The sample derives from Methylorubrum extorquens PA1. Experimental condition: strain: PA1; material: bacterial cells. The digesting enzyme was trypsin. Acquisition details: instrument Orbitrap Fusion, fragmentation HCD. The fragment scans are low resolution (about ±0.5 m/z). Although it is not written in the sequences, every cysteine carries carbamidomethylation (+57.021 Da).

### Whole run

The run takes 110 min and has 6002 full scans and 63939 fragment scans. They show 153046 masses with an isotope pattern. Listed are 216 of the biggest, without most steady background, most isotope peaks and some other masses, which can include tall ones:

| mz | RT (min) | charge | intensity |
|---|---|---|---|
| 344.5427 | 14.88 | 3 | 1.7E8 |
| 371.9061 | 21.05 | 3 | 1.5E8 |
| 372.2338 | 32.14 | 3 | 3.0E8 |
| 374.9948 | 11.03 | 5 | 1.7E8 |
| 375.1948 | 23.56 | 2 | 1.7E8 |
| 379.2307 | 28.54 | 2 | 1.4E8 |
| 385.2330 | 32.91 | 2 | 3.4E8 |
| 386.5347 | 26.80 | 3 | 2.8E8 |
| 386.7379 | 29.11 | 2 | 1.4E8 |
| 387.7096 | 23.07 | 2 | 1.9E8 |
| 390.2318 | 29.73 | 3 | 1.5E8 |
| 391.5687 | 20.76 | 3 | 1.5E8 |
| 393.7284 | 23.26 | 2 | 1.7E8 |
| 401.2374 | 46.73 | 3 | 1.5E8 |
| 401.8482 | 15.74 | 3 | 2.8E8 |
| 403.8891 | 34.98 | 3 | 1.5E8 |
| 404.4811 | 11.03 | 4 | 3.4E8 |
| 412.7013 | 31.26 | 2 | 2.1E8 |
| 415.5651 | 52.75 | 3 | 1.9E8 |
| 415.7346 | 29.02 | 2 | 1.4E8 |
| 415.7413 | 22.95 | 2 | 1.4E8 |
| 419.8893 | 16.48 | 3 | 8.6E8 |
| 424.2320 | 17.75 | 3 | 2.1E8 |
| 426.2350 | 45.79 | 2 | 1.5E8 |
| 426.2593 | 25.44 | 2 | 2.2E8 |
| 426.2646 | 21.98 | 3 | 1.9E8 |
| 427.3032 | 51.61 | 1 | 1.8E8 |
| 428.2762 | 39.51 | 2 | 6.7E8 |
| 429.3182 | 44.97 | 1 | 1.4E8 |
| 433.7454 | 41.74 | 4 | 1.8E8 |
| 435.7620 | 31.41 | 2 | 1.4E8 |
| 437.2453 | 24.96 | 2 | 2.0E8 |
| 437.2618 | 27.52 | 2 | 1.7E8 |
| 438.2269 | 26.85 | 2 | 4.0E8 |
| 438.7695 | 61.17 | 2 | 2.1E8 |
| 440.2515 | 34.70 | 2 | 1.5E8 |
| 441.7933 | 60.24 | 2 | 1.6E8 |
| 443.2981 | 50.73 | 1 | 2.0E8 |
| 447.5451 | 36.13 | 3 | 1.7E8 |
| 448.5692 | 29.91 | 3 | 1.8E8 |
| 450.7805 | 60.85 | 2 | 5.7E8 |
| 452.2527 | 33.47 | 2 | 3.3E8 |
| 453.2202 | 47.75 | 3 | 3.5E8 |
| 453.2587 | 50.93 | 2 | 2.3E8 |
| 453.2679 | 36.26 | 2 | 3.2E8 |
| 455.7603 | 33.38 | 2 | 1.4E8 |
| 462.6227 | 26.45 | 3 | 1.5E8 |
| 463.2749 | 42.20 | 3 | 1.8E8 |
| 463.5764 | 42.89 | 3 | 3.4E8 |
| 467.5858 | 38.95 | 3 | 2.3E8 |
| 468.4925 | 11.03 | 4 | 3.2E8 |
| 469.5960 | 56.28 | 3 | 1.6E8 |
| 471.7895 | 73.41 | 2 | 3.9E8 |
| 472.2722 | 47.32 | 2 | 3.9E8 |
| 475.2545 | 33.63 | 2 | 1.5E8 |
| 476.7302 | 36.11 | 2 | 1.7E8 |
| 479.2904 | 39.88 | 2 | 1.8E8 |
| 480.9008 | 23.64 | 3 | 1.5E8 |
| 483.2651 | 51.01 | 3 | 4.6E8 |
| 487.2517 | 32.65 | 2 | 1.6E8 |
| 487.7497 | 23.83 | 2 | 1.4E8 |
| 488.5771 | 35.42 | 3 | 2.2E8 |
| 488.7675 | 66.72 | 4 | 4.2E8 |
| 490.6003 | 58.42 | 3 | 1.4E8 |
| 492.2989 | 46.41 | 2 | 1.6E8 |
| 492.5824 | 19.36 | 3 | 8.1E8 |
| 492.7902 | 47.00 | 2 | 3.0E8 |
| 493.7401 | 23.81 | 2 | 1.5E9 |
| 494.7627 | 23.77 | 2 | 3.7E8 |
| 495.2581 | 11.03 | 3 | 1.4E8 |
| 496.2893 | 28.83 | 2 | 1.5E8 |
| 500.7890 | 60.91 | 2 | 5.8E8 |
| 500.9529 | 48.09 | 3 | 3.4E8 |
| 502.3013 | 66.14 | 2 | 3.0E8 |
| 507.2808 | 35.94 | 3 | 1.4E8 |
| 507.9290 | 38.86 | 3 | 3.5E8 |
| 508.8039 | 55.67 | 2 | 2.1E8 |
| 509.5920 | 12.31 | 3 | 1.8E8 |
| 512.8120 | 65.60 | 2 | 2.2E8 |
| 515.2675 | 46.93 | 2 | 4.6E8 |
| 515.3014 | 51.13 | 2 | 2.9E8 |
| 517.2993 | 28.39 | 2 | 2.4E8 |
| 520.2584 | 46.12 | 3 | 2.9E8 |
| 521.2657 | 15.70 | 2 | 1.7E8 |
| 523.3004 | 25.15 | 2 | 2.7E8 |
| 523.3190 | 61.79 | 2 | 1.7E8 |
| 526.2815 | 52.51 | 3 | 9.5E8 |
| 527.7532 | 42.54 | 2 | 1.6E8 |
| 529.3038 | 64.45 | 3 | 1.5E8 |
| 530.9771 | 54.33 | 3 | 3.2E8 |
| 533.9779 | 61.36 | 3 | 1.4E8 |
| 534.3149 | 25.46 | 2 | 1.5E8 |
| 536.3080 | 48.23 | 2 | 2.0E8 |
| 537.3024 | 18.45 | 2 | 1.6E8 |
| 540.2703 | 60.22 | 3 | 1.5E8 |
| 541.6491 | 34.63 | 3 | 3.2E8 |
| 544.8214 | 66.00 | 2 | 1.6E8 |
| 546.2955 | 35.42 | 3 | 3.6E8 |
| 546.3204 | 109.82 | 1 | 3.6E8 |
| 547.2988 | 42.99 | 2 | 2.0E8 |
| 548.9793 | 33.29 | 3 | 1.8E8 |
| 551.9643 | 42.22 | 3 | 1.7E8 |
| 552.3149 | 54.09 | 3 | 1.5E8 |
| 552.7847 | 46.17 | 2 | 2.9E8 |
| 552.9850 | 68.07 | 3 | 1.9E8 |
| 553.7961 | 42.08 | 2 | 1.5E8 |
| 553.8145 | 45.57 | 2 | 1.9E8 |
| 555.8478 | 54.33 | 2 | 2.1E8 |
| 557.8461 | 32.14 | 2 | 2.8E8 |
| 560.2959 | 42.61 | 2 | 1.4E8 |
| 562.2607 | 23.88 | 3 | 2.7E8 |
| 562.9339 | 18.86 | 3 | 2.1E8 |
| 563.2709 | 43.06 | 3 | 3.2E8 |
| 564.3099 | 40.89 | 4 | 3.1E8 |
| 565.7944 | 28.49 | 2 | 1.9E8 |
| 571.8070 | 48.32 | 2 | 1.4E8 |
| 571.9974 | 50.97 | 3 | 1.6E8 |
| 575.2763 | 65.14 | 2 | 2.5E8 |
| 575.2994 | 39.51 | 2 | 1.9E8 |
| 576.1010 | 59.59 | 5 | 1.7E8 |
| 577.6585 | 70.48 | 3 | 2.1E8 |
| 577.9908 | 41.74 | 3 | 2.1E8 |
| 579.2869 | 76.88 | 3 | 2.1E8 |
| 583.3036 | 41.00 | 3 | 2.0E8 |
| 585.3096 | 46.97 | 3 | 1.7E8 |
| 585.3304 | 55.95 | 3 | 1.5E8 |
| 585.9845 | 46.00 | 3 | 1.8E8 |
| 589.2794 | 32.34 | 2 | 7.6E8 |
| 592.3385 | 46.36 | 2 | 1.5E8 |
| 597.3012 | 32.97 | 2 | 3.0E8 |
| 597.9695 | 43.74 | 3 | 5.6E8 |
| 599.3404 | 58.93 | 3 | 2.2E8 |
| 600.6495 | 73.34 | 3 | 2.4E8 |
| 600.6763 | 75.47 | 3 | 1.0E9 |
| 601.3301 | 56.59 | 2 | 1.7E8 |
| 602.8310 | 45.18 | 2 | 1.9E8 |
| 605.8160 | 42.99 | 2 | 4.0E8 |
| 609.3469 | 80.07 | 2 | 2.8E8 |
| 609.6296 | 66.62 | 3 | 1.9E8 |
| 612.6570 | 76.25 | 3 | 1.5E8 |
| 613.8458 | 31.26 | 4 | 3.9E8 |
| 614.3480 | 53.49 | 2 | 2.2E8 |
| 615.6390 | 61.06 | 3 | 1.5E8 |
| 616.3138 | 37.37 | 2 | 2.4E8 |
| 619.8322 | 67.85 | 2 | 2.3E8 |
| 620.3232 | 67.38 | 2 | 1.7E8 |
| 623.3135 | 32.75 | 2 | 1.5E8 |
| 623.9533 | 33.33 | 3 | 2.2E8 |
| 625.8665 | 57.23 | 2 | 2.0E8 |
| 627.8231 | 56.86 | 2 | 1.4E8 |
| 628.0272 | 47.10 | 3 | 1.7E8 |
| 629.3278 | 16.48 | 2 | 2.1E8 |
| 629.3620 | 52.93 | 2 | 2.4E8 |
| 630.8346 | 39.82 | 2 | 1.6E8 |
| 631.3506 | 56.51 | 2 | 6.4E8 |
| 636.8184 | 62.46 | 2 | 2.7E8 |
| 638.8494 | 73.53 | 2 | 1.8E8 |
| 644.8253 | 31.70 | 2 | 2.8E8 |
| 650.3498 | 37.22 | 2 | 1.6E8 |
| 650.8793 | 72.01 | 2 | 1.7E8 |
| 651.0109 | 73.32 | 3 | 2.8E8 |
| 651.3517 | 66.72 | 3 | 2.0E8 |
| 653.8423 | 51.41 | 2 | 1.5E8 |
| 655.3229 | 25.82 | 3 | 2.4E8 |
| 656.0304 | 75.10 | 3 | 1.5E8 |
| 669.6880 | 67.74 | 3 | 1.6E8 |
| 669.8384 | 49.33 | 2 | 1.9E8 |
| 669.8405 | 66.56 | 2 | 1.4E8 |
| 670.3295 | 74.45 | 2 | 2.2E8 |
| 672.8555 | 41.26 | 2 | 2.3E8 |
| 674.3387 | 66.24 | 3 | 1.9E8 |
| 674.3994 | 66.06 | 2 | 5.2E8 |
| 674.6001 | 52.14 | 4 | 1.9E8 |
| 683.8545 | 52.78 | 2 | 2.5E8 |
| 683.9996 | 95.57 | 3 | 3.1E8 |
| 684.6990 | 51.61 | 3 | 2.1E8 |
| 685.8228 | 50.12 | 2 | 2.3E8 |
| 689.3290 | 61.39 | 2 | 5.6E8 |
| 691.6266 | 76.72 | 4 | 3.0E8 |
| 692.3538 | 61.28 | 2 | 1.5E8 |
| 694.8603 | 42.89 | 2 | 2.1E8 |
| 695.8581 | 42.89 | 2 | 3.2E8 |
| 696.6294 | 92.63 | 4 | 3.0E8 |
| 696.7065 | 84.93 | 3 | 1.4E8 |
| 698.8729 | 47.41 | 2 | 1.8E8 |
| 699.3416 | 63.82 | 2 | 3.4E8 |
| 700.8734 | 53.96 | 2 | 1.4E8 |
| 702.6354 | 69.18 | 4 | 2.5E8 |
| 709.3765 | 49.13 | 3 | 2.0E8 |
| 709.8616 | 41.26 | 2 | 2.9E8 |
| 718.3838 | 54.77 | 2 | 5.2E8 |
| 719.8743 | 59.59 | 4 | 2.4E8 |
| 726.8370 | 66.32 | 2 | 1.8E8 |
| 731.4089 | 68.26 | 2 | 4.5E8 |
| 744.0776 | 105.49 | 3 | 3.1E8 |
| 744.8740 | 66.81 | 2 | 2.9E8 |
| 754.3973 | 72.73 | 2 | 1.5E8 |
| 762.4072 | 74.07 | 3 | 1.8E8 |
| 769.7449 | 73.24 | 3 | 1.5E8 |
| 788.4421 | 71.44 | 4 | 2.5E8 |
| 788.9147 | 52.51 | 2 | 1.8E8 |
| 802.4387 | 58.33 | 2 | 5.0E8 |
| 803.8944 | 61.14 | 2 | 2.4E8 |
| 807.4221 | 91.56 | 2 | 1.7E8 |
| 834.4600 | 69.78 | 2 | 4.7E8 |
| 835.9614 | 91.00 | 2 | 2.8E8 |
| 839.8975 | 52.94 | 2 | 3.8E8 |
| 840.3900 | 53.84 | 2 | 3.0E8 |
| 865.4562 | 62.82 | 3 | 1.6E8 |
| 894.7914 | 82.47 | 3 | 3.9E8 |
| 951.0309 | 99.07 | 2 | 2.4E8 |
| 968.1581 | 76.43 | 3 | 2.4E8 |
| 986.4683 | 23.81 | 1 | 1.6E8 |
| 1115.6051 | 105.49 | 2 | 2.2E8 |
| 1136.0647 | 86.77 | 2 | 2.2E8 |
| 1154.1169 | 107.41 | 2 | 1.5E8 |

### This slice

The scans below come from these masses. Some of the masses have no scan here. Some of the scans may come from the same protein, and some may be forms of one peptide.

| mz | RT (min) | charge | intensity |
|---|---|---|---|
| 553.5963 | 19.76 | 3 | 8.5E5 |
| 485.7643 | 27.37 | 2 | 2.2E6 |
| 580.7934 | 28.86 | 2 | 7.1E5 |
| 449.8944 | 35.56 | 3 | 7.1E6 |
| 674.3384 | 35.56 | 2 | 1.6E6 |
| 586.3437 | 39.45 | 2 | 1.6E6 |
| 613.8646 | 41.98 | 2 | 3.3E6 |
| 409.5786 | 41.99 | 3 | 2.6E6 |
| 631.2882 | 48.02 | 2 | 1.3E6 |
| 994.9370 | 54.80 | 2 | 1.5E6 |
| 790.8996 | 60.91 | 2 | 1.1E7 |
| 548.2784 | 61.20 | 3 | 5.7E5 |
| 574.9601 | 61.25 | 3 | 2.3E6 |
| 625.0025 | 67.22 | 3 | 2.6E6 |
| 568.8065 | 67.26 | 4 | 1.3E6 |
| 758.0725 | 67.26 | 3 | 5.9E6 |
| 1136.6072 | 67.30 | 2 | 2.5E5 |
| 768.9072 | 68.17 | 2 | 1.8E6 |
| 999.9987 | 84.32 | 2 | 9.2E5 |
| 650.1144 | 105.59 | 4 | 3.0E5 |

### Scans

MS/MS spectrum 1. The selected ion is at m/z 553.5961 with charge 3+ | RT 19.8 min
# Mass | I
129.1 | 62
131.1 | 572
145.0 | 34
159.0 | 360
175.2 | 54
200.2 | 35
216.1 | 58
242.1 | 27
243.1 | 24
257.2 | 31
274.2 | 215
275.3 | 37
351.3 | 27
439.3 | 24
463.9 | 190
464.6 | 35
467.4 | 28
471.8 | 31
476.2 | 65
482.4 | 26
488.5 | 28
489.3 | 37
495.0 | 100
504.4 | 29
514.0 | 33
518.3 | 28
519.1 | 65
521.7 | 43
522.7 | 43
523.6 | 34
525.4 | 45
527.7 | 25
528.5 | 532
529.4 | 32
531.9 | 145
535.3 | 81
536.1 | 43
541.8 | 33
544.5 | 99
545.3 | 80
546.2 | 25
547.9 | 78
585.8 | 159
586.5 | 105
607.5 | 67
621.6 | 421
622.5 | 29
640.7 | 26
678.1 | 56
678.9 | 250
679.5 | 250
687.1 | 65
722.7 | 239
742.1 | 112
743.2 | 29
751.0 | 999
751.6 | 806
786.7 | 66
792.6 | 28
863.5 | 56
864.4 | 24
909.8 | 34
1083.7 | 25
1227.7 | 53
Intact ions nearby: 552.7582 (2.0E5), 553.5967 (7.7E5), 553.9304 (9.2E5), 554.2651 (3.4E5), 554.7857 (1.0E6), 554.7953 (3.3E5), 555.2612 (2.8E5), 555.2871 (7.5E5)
Candidate peptides:
- SAGSDADEPQRAAEVR [0.99]
Annotated peaks: 175.2: y1 | 274.2: y2 | 351.3: y6²⁺ | 463.9: y8²⁺ | 528.5: y9²⁺ | 585.8: y10²⁺ | 621.6: y11²⁺ | 678.9: y12²⁺ | 722.7: y13²⁺ | 751.0: y14²⁺ | 159.0: b2 | 216.1: b3 | 489.3: b6 | 257.2: y2-NH3 | 495.0: y14-H2O³⁺ | 131.1: a2

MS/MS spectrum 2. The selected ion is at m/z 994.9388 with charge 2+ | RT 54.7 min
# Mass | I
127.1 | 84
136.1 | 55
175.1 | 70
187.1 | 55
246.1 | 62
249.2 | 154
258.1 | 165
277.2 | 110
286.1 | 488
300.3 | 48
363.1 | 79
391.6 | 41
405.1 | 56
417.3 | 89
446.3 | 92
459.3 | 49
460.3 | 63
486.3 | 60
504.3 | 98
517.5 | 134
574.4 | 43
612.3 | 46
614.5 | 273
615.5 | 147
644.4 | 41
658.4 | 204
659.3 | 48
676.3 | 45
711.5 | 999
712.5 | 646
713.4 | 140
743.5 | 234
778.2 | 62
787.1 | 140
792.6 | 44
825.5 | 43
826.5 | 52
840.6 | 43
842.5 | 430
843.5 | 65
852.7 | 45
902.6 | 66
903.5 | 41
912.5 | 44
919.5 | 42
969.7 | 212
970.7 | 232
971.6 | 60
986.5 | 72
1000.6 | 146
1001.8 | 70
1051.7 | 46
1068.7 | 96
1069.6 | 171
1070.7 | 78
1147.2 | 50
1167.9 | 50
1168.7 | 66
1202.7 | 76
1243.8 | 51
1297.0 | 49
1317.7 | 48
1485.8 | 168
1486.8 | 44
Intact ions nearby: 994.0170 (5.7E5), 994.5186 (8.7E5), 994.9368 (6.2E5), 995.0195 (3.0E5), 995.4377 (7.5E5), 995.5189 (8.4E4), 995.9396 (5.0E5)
Candidate peptides:
- VWMSPADSDGTPSPDAEAR [0.99]
Annotated peaks: 175.1: y1 | 246.1: y2 | 446.3: y4 | 658.4: y6 | 842.5: y8 | 1000.6: y10 | 1202.7: y12 | 1317.7: y13 | 1485.8: y15 | 743.5: y15²⁺ | 787.1: y16²⁺ | 852.7: y17²⁺ | 286.1: b2 | 417.3: b3 | 504.3: b4 | 825.5: y8-NH3 | 486.3: b4-H2O | 258.1: a2 | 644.4: a6 | 843.5: y8+i | 1486.8: y15+i

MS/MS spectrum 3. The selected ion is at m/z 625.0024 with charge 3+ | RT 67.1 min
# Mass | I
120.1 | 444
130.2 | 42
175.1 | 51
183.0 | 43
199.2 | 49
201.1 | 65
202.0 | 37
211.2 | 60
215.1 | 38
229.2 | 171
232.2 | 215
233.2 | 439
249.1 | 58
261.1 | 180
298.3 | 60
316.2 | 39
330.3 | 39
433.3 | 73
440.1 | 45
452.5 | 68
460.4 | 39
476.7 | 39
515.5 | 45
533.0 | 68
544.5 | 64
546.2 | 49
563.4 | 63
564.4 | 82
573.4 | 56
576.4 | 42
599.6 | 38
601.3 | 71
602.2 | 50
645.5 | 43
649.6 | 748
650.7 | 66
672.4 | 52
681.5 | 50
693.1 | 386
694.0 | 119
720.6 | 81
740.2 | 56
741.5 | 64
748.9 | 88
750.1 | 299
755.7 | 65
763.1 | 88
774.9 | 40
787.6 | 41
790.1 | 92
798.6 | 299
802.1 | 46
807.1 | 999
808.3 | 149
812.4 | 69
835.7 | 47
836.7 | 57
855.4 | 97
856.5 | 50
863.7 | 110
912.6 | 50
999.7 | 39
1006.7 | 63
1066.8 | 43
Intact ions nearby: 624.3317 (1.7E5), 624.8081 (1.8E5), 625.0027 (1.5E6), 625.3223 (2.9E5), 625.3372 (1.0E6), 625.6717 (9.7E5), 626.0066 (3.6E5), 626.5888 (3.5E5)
Candidate peptides:
- FLNNSPIAIATLDRDGR [0.99]
Annotated peaks: 175.1: y1 | 232.2: y2 | 452.5: y8²⁺ | 544.5: y10²⁺ | 649.6: y12²⁺ | 693.1: y13²⁺ | 750.1: y14²⁺ | 807.1: y15²⁺ | 863.7: y16²⁺ | 261.1: b2 | 215.1: y2-NH3 | 233.2: a2 | 120.1: Imm-F

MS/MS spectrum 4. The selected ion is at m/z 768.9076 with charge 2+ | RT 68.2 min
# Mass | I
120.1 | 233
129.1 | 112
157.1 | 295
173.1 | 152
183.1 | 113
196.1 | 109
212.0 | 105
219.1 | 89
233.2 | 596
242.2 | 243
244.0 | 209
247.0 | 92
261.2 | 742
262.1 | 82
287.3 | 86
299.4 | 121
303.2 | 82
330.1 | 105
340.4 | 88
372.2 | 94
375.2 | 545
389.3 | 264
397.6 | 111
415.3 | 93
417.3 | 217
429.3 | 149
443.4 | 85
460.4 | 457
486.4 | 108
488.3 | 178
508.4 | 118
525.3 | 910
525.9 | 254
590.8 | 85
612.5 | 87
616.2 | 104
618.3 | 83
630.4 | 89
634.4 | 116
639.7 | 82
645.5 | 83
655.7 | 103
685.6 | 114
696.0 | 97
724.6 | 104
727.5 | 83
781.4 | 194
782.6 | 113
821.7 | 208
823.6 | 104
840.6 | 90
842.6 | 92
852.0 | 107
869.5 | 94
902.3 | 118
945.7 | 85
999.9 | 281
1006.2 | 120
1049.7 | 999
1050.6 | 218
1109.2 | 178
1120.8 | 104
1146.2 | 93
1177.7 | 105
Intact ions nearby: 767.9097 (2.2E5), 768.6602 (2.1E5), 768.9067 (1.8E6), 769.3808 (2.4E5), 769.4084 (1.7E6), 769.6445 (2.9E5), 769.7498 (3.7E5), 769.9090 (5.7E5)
Candidate peptides:
- IFVGAPEVSEAVYR [0.99]
Annotated peaks: 508.4: y4 | 724.6: y6 | 823.6: y7 | 1049.7: y9 | 525.3: y9²⁺ | 1120.8: y10 | 1177.7: y11 | 261.2: b2 | 417.3: b4 | 488.3: b5 | 157.1: y1-H2O | 233.2: a2 | 389.3: a4 | 460.4: a5 | 120.1: Imm-F | 1050.6: y9+i

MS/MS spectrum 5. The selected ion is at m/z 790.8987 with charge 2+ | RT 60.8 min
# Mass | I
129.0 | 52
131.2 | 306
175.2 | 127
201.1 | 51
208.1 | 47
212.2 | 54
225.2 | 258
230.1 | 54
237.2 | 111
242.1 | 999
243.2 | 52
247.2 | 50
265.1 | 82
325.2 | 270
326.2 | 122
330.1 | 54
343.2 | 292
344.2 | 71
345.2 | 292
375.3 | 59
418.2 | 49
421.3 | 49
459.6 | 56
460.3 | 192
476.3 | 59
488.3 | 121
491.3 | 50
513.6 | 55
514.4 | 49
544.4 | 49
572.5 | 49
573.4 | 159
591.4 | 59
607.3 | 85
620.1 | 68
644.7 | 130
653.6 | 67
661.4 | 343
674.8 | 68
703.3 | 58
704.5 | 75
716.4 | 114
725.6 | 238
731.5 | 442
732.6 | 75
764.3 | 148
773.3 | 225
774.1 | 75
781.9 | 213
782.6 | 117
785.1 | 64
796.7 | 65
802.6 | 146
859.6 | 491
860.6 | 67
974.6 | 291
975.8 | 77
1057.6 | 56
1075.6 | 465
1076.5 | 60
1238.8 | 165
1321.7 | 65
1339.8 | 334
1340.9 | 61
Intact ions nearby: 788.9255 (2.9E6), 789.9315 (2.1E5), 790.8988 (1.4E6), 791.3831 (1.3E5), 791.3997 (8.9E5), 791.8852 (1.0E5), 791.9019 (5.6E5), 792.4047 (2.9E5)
Candidate peptides:
- IQTYTDGASALDGLR [0.99]
Annotated peaks: 175.2: y1 | 345.2: y3 | 460.3: y4 | 573.4: y5 | 644.7: y6 | 731.5: y7 | 802.6: y8 | 859.6: y9 | 974.6: y10 | 1075.6: y11 | 1238.8: y12 | 620.1: y12²⁺ | 1339.8: y13 | 242.1: b2 | 343.2: b3 | 607.3: b5 | 1057.6: y11-H2O | 1321.7: y13-H2O | 661.4: y13-H2O²⁺ | 725.6: y14-H2O²⁺ | 225.2: b2-NH3 | 325.2: b3-H2O | 488.3: b4-H2O | 704.5: b6-H2O | 781.9: precursor-H2O²⁺ | 732.6: y7+i | 860.6: y9+i | 975.8: y10+i | 1076.5: y11+i | 1340.9: y13+i

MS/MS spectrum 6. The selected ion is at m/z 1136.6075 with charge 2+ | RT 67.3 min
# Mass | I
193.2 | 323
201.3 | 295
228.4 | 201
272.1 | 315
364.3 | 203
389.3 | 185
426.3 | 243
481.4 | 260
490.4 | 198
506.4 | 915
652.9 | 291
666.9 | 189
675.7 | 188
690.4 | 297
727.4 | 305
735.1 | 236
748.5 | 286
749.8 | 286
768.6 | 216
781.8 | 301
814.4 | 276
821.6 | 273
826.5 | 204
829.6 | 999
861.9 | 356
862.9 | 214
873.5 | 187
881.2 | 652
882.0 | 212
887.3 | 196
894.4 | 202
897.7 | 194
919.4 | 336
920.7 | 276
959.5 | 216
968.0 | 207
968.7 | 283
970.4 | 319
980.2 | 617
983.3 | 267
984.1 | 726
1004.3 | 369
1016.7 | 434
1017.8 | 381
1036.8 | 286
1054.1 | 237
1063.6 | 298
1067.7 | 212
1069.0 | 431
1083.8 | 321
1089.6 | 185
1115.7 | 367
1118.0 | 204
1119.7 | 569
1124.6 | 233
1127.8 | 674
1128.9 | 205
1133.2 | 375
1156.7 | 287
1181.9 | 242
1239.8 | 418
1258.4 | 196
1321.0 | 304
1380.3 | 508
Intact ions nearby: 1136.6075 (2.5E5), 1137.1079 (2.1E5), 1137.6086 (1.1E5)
Candidate peptides:
- SIISVDPLKDHVAAVSCGIYK [0.95]
Annotated peaks: 727.4: y6 | 826.5: y7 | 897.7: y8 | 1067.7: y10 | 829.6: y15²⁺ | 980.2: y18²⁺ | 1036.8: y19²⁺ | 201.3: b2 | 652.9: b12²⁺ | 1063.6: b20²⁺ | 1127.8: precursor-H2O²⁺

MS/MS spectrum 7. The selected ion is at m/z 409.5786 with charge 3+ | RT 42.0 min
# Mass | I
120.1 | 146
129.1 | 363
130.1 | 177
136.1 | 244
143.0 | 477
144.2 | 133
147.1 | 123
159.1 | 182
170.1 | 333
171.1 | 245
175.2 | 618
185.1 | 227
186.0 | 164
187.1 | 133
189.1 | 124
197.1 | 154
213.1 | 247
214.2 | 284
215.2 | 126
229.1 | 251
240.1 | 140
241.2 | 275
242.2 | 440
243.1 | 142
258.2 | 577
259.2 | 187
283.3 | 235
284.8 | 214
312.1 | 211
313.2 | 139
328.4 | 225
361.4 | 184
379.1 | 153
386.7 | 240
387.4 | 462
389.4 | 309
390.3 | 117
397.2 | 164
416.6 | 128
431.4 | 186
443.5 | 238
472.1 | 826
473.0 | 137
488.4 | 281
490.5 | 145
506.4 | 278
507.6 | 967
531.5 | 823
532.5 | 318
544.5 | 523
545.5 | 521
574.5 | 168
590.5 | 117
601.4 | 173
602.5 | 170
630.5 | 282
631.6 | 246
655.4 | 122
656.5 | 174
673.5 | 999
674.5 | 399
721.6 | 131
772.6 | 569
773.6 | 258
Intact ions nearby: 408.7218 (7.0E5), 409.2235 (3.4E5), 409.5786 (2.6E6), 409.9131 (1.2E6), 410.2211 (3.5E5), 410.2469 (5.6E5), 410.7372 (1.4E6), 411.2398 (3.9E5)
Candidate peptides:
- GGVAGLVELQRK [0.99]
Annotated peaks: 147.1: y1 | 431.4: y3 | 544.5: y4 | 673.5: y5 | 772.6: y6 | 443.5: y7²⁺ | 472.1: y8²⁺ | 507.6: y9²⁺ | 214.2: b3 | 674.5: y5+i | 773.6: y6+i

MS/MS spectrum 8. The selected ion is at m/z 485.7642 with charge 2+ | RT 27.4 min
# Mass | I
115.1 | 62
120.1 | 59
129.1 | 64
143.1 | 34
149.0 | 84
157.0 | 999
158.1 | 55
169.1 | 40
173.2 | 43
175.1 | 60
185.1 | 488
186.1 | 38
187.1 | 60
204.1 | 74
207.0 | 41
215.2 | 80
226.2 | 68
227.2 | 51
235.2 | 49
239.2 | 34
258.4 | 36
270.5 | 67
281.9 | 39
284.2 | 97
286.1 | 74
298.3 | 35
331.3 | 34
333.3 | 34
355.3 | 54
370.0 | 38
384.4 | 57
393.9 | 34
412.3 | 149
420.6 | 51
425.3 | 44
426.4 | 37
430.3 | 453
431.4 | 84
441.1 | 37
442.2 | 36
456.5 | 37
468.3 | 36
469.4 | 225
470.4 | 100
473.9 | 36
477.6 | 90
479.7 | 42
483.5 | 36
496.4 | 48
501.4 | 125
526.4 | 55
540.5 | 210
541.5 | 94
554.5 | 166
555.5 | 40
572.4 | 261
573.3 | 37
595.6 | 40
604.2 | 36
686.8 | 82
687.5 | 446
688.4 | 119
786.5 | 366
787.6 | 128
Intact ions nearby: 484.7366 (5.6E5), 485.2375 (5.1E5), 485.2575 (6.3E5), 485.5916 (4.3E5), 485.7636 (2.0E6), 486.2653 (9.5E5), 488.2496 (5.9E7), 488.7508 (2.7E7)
Candidate peptides:
- AIVDAAPEGK [0.99]
Annotated peaks: 204.1: y2 | 333.3: y3 | 430.3: y4 | 501.4: y5 | 572.4: y6 | 687.5: y7 | 786.5: y8 | 185.1: b2 | 284.2: b3 | 129.1: y1-H2O | 412.3: y4-H2O | 554.5: y6-H2O | 157.0: a2 | 431.4: y4+i | 555.5: y6-H2O+i | 573.3: y6+i | 688.4: y7+i | 787.6: y8+i

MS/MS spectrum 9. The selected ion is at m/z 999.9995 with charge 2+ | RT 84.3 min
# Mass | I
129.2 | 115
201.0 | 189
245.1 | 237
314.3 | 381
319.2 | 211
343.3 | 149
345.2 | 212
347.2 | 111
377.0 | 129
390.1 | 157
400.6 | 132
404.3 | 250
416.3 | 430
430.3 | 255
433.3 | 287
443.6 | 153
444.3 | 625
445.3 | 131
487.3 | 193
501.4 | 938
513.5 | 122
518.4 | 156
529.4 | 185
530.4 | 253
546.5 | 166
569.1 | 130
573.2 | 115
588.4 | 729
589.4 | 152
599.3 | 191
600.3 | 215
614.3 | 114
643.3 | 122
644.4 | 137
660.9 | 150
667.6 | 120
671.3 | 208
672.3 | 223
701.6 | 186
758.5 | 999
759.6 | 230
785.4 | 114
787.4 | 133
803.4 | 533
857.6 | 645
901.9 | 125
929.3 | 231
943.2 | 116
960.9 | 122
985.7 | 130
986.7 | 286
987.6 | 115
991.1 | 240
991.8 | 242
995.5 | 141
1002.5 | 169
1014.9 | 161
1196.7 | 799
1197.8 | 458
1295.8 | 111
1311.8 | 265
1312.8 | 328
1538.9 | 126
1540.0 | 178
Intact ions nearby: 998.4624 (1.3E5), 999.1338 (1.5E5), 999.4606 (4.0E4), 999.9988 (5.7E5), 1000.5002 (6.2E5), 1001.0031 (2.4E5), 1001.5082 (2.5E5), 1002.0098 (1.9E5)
Candidate peptides:
- AANGFGGLDPIEVGLSGPGDR [0.99]
Annotated peaks: 347.2: y3 | 444.3: y4 | 501.4: y5 | 588.4: y6 | 701.6: y7 | 758.5: y8 | 857.6: y9 | 986.7: y10 | 1196.7: y12 | 1311.8: y13 | 1538.9: y16 | 929.3: y19²⁺ | 314.3: b4 | 518.4: b6 | 803.4: b9 | 785.4: b9-H2O | 433.3: a5 | 991.1: precursor-H2O²⁺ | 445.3: y4+i | 589.4: y6+i | 759.6: y8+i | 987.6: y10+i | 1197.8: y12+i

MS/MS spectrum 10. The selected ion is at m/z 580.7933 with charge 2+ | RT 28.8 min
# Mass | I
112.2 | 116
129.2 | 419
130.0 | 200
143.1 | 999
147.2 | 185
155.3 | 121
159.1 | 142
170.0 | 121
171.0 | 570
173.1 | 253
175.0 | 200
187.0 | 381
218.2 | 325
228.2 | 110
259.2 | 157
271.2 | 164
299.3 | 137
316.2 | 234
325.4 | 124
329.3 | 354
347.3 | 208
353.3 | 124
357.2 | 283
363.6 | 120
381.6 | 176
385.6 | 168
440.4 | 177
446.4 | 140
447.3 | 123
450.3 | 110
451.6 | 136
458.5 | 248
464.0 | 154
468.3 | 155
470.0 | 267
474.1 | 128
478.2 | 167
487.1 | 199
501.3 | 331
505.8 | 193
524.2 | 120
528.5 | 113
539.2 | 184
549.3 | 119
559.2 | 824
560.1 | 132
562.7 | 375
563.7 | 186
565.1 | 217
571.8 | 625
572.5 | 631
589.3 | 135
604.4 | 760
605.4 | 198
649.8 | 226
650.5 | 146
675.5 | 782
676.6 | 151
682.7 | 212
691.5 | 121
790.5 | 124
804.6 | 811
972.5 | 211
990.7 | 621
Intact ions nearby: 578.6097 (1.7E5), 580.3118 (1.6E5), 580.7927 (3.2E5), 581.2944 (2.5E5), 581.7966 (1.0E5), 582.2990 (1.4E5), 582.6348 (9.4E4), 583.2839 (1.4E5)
Candidate peptides:
- GLGEEAGTVEAK [0.99]
Annotated peaks: 147.2: y1 | 218.2: y2 | 347.3: y3 | 446.4: y4 | 604.4: y6 | 675.5: y7 | 804.6: y8 | 990.7: y10 | 171.0: b2 | 228.2: b3 | 357.2: b4 | 129.2: y1-H2O | 972.5: y10-H2O | 468.3: b5-H2O | 539.2: b6-H2O | 143.1: a2 | 571.8: precursor-H2O²⁺ | 605.4: y6+i | 676.6: y7+i

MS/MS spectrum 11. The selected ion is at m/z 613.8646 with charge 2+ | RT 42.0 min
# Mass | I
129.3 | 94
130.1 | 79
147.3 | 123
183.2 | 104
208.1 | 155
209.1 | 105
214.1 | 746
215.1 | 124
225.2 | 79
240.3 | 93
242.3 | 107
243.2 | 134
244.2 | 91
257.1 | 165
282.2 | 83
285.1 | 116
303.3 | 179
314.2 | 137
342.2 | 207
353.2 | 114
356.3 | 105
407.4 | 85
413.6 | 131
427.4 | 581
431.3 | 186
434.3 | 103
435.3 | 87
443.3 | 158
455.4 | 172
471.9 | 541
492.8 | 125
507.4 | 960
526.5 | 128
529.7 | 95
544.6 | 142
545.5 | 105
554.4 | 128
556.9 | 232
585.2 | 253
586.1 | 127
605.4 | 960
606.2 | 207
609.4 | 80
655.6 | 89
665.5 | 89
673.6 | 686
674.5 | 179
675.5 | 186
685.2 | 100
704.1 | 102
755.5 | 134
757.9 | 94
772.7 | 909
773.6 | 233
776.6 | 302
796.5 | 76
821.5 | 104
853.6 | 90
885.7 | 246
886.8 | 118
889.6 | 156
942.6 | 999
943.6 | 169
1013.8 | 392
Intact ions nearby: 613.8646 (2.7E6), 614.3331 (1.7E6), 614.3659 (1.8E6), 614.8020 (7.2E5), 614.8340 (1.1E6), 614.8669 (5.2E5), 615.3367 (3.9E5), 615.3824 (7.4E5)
The same neutral mass as scan 7, at another charge and at about the same time. Recurring here: scan 7's b3, y1, y3, y4, y5, y6, y8²⁺ and y9²⁺.
Candidate peptides:
- GGVAGLVELQRK [0.99]
Annotated peaks: 147.3: y1 | 303.3: y2 | 431.3: y3 | 544.6: y4 | 673.6: y5 | 772.7: y6 | 885.7: y7 | 942.6: y8 | 471.9: y8²⁺ | 1013.8: y9 | 507.4: y9²⁺ | 556.9: y10²⁺ | 214.1: b3 | 285.1: b4 | 342.2: b5 | 455.4: b6 | 554.4: b7 | 796.5: b9 | 129.3: y1-H2O | 755.5: y6-NH3 | 665.5: b8-H2O | 314.2: a5 | 526.5: y4-H2O or a7 | 605.4: precursor-H2O²⁺ | 674.5: y5+i | 773.6: y6+i | 886.8: y7+i | 943.6: y8+i

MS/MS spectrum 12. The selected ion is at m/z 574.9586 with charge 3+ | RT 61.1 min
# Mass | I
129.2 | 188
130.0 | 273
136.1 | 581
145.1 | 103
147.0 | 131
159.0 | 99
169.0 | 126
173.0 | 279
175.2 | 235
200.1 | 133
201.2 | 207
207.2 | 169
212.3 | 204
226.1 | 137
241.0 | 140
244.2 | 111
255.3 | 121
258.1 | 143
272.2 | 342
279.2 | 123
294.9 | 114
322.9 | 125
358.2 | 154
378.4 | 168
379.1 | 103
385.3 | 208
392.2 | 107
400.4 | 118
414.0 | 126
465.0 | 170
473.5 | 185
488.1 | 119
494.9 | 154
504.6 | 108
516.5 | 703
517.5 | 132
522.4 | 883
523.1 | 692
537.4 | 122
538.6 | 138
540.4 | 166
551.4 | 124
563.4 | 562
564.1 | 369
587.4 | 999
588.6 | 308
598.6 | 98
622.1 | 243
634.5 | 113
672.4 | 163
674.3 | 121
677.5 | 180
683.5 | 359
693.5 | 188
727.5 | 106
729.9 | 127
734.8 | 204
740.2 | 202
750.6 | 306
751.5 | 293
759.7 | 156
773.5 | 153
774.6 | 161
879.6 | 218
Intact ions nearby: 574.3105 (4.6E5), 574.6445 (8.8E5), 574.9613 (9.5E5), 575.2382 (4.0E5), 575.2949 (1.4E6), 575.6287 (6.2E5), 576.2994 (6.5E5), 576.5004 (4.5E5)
Candidate peptides:
- GSGKGWVTAEYAMLPR [0.99]
Annotated peaks: 175.2: y1 | 272.2: y2 | 385.3: y3 | 516.5: y4 | 587.4: y5 | 750.6: y6 | 879.6: y7 | 145.1: b2 | 672.4: b7 | 773.5: b8 | 255.3: y2-NH3 | 136.1: Imm-Y | 159.0: Imm-W | 517.5: y4+i | 588.6: y5+i

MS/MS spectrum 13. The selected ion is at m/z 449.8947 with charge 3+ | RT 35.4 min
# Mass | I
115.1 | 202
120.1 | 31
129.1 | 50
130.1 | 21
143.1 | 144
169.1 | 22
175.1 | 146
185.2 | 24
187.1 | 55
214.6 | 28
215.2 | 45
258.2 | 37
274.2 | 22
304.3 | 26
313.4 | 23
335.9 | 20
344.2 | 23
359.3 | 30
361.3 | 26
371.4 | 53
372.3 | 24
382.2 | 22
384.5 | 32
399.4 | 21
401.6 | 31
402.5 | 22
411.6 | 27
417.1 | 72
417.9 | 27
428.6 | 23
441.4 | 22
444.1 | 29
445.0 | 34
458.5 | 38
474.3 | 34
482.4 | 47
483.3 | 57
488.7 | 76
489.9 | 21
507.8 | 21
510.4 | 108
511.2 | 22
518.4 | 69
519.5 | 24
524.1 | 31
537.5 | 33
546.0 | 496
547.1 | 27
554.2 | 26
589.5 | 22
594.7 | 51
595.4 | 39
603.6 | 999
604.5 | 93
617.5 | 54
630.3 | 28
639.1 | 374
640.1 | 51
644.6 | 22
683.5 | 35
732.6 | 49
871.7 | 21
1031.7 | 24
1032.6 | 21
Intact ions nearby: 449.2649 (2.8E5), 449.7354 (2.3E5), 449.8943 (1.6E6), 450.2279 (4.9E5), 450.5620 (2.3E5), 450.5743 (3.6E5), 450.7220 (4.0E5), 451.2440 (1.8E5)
Candidate peptides:
- AADAMRDVTLER [0.99]
Annotated peaks: 175.1: y1 | 304.3: y2 | 518.4: y4 | 617.5: y5 | 732.6: y6 | 445.0: y7²⁺ | 510.4: y8²⁺ | 546.0: y9²⁺ | 603.6: y10²⁺ | 639.1: y11²⁺ | 143.1: b2 | 258.2: b3 | 115.1: a2 | 519.5: y4+i

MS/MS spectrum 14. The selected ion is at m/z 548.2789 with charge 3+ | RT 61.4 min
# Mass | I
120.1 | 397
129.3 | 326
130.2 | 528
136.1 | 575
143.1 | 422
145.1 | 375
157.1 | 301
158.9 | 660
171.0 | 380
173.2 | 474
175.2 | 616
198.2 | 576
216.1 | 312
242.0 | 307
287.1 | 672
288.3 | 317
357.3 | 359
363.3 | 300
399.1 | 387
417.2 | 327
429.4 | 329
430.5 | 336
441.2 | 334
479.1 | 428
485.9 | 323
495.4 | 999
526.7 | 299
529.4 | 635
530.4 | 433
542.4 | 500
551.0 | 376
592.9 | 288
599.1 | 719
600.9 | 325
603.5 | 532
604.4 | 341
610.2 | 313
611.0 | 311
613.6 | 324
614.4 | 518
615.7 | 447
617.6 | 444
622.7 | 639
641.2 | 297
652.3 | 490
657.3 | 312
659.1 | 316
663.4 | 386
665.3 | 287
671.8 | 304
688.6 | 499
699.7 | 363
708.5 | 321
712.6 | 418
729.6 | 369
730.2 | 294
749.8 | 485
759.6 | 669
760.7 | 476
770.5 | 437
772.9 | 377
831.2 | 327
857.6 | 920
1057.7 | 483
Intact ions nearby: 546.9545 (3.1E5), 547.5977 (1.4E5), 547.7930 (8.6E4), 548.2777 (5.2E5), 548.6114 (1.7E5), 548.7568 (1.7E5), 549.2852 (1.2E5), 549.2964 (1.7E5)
Candidate peptides:
- GSAALWTVSDITHER [0.99]
Annotated peaks: 175.2: y1 | 441.2: y3 | 542.4: y4 | 770.5: y6 | 857.6: y7 | 429.4: y7²⁺ | 479.1: y8²⁺ | 1057.7: y9 | 529.4: y9²⁺ | 622.7: y10²⁺ | 145.1: b2 | 216.1: b3 | 592.9: b12-H2O²⁺

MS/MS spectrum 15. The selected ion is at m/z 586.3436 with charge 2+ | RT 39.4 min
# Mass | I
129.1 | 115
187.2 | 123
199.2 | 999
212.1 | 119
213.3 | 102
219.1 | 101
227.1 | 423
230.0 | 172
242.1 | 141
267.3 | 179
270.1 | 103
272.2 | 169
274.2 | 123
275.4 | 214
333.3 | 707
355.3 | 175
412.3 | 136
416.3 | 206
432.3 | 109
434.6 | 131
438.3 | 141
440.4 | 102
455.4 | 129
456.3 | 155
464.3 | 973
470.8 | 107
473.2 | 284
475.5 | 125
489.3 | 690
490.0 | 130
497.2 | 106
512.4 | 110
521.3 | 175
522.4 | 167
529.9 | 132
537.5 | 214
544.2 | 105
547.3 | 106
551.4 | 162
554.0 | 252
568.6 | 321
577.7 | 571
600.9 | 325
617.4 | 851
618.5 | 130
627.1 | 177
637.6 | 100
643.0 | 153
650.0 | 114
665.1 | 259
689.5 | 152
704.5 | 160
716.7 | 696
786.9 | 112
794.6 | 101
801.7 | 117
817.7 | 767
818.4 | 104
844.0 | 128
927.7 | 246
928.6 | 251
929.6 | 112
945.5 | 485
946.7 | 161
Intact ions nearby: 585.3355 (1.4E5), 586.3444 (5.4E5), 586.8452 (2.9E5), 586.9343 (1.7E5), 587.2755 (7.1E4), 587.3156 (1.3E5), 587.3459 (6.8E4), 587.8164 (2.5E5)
Candidate peptides:
- LLQTVQGVGTR [0.99]
Annotated peaks: 333.3: y3 | 432.3: y4 | 489.3: y5 | 617.4: y6 | 945.5: y9 | 529.9: y10²⁺ | 227.1: b2 | 355.3: b3 | 456.3: b4 | 438.3: b4-H2O | 537.5: b5-H2O | 199.2: a2 | 577.7: precursor-H2O²⁺ | 618.5: y6+i | 946.7: y9+i

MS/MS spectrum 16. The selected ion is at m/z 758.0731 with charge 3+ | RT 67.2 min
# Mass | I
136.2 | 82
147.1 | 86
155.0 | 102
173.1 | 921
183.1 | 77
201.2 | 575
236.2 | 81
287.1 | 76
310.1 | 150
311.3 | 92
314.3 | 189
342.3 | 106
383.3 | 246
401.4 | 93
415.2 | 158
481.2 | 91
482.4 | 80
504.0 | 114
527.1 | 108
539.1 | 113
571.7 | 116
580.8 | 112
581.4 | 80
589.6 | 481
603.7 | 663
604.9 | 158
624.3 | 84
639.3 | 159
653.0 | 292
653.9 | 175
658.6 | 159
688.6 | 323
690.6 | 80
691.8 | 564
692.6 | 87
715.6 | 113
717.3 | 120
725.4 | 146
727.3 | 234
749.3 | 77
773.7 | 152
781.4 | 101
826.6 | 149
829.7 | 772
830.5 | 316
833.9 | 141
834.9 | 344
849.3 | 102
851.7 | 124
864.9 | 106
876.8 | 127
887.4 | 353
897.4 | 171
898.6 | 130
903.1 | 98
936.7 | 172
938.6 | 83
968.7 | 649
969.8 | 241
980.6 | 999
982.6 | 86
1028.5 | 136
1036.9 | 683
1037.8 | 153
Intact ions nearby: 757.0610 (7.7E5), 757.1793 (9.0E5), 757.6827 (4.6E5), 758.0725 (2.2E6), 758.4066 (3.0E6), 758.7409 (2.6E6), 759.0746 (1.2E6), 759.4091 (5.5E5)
Same neutral mass as scan 6, at another charge and at about the same time. Recurring here: scan 6's b2, b12²⁺, y6, y7, y15²⁺ and y19²⁺.
Candidate peptides:
- SIISVDPLKDHVAAVSCGIYK [0.99]
Annotated peaks: 147.1: y1 | 310.1: y2 | 727.3: y6 | 826.6: y7 | 968.7: y9 | 781.4: y14²⁺ | 829.7: y15²⁺ | 887.4: y16²⁺ | 936.7: y17²⁺ | 1036.9: y19²⁺ | 691.8: y19³⁺ | 201.2: b2 | 314.3: b3 | 401.4: b4 | 603.7: b11²⁺ | 653.0: b12²⁺ | 688.6: b13²⁺ | 773.7: b15²⁺ | 183.1: b2-H2O | 383.3: b4-H2O | 173.1: a2 | 897.4: y8 or b17²⁺ | 136.2: Imm-Y | 969.8: y9+i

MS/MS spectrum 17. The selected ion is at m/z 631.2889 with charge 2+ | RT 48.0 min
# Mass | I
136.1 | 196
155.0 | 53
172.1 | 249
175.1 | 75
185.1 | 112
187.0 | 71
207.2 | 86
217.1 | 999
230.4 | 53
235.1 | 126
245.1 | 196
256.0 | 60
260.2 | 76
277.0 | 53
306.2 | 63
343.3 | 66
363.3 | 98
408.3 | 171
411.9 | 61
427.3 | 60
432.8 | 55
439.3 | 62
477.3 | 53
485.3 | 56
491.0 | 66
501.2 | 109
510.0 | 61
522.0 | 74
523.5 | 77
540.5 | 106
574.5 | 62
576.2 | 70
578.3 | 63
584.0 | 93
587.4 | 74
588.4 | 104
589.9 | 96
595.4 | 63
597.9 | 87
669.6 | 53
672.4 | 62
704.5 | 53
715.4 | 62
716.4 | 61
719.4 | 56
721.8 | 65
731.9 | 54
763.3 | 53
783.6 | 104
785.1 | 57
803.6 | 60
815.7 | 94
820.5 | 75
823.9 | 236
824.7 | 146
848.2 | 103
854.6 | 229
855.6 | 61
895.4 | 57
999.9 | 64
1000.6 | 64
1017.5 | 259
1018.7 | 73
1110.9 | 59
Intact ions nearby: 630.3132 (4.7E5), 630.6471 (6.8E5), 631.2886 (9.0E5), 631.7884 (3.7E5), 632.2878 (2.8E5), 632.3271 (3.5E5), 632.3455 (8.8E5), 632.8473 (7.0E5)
Candidate peptides:
- MIYANEAYMR [0.99]
Annotated peaks: 175.1: y1 | 306.2: y2 | 540.5: y4 | 783.6: y6 | 854.6: y7 | 1017.5: y8 | 245.1: b2 | 408.3: b3 | 704.5: b6-H2O | 217.1: a2 | 136.1: Imm-Y | 855.6: y7+i | 1018.7: y8+i

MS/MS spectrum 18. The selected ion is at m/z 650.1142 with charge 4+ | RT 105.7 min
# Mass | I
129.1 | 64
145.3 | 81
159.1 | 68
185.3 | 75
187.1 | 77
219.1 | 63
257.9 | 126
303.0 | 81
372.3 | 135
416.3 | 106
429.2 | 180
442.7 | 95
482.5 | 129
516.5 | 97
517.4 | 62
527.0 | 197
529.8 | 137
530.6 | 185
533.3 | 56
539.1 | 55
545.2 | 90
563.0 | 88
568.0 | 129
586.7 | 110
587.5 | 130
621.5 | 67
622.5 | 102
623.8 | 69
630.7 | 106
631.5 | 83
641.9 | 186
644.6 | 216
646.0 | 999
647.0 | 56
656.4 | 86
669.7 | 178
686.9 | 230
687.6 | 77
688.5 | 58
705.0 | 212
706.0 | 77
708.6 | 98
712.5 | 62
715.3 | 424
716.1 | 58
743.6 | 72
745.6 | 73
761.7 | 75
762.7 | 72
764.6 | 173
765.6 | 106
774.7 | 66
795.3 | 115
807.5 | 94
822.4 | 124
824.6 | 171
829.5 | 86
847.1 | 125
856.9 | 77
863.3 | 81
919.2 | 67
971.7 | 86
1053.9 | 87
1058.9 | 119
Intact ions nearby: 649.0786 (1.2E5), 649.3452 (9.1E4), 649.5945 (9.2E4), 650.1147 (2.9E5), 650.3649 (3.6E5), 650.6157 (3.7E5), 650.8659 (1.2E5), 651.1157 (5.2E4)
Candidate peptides:
- QTLRPEVMDVGEALSDLTLLLKR [0.99]
Annotated peaks: 416.3: y3 | 743.6: y6 | 856.9: y7 | 429.2: y7²⁺ | 971.7: y8 | 1058.9: y9 | 686.9: y12²⁺ | 715.3: y13²⁺ | 764.6: y14²⁺ | 822.4: y15²⁺ | 824.6: b7 | 482.5: b4-NH3 | 708.6: b6-NH3 | 807.5: b7-NH3 | 669.7: b12-H2O²⁺ | 705.0: b13-H2O²⁺ | 761.7: b14-H2O²⁺ | 919.2: b17-H2O²⁺ | 646.0: precursor-H2O⁴⁺

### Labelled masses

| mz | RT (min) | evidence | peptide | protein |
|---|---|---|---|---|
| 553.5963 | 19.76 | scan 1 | SAGSDADEPQRAAEVR | histidine kinase (B7KPS8) |
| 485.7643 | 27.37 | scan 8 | AIVDAAPEGK | histidine kinase (B7KPS8) |
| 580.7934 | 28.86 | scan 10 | GLGEEAGTVEAK | ruvA |
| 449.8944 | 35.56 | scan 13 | AADAMRDVTLER | rph |
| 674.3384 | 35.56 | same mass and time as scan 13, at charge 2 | AADAMRDVTLER | rph |
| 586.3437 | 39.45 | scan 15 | LLQTVQGVGTR | ruvA |
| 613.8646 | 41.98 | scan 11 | GGVAGLVELQRK | rph |
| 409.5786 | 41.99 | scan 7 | GGVAGLVELQRK | rph |
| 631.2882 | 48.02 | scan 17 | MIYANEAYMR | histidine kinase (B7KPS8) |
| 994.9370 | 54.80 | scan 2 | VWMSPADSDGTPSPDAEAR | histidine kinase (B7KPS8) |
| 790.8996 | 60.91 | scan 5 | IQTYTDGASALDGLR | chvI |
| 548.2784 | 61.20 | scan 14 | GSAALWTVSDITHER | histidine kinase (B7KPS8) |
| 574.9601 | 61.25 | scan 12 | GSGKGWVTAEYAMLPR | rph |
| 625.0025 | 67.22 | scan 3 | FLNNSPIAIATLDRDGR | histidine kinase (B7KPS8) |
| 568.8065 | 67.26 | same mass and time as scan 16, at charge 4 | SIISVDPLKDHVAAVSCGIYK | rph |
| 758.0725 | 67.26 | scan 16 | SIISVDPLKDHVAAVSCGIYK | rph |
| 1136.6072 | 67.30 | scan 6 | SIISVDPLKDHVAAVSCGIYK | rph |
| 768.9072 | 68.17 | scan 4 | IFVGAPEVSEAVYR | histidine kinase (B7KPS8) |
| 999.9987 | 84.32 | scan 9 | AANGFGGLDPIEVGLSGPGDR | histidine kinase (B7KPS8) |
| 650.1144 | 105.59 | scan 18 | QTLRPEVMDVGEALSDLTLLLKR | histidine kinase (B7KPS8) |

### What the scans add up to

- Scans 1, 2, 3, 4, 8, 9, 14, 17 and 18: 9 peptides of histidine kinase (Mchl_2825, B7KPS8, Methylorubrum extorquens). These scans cover residues 90-99, 108-117, 133-146, 190-204, 326-341, 345-361, 412-432, 436-454 and 553-575 of its 903 residues.
- Scans 6, 7, 11, 12, 13 and 16: 4 peptides of Ribonuclease PH (rph, A9VZR7, Methylorubrum extorquens). These scans cover residues 7-18, 53-68, 148-168 and 223-234 of its 237 residues.
- Scans 10 and 15: 2 peptides of Holliday junction branch migration complex subunit RuvA (ruvA, A9W1B3, Methylorubrum extorquens). These scans cover residues 74-84 and 185-196 of its 208 residues.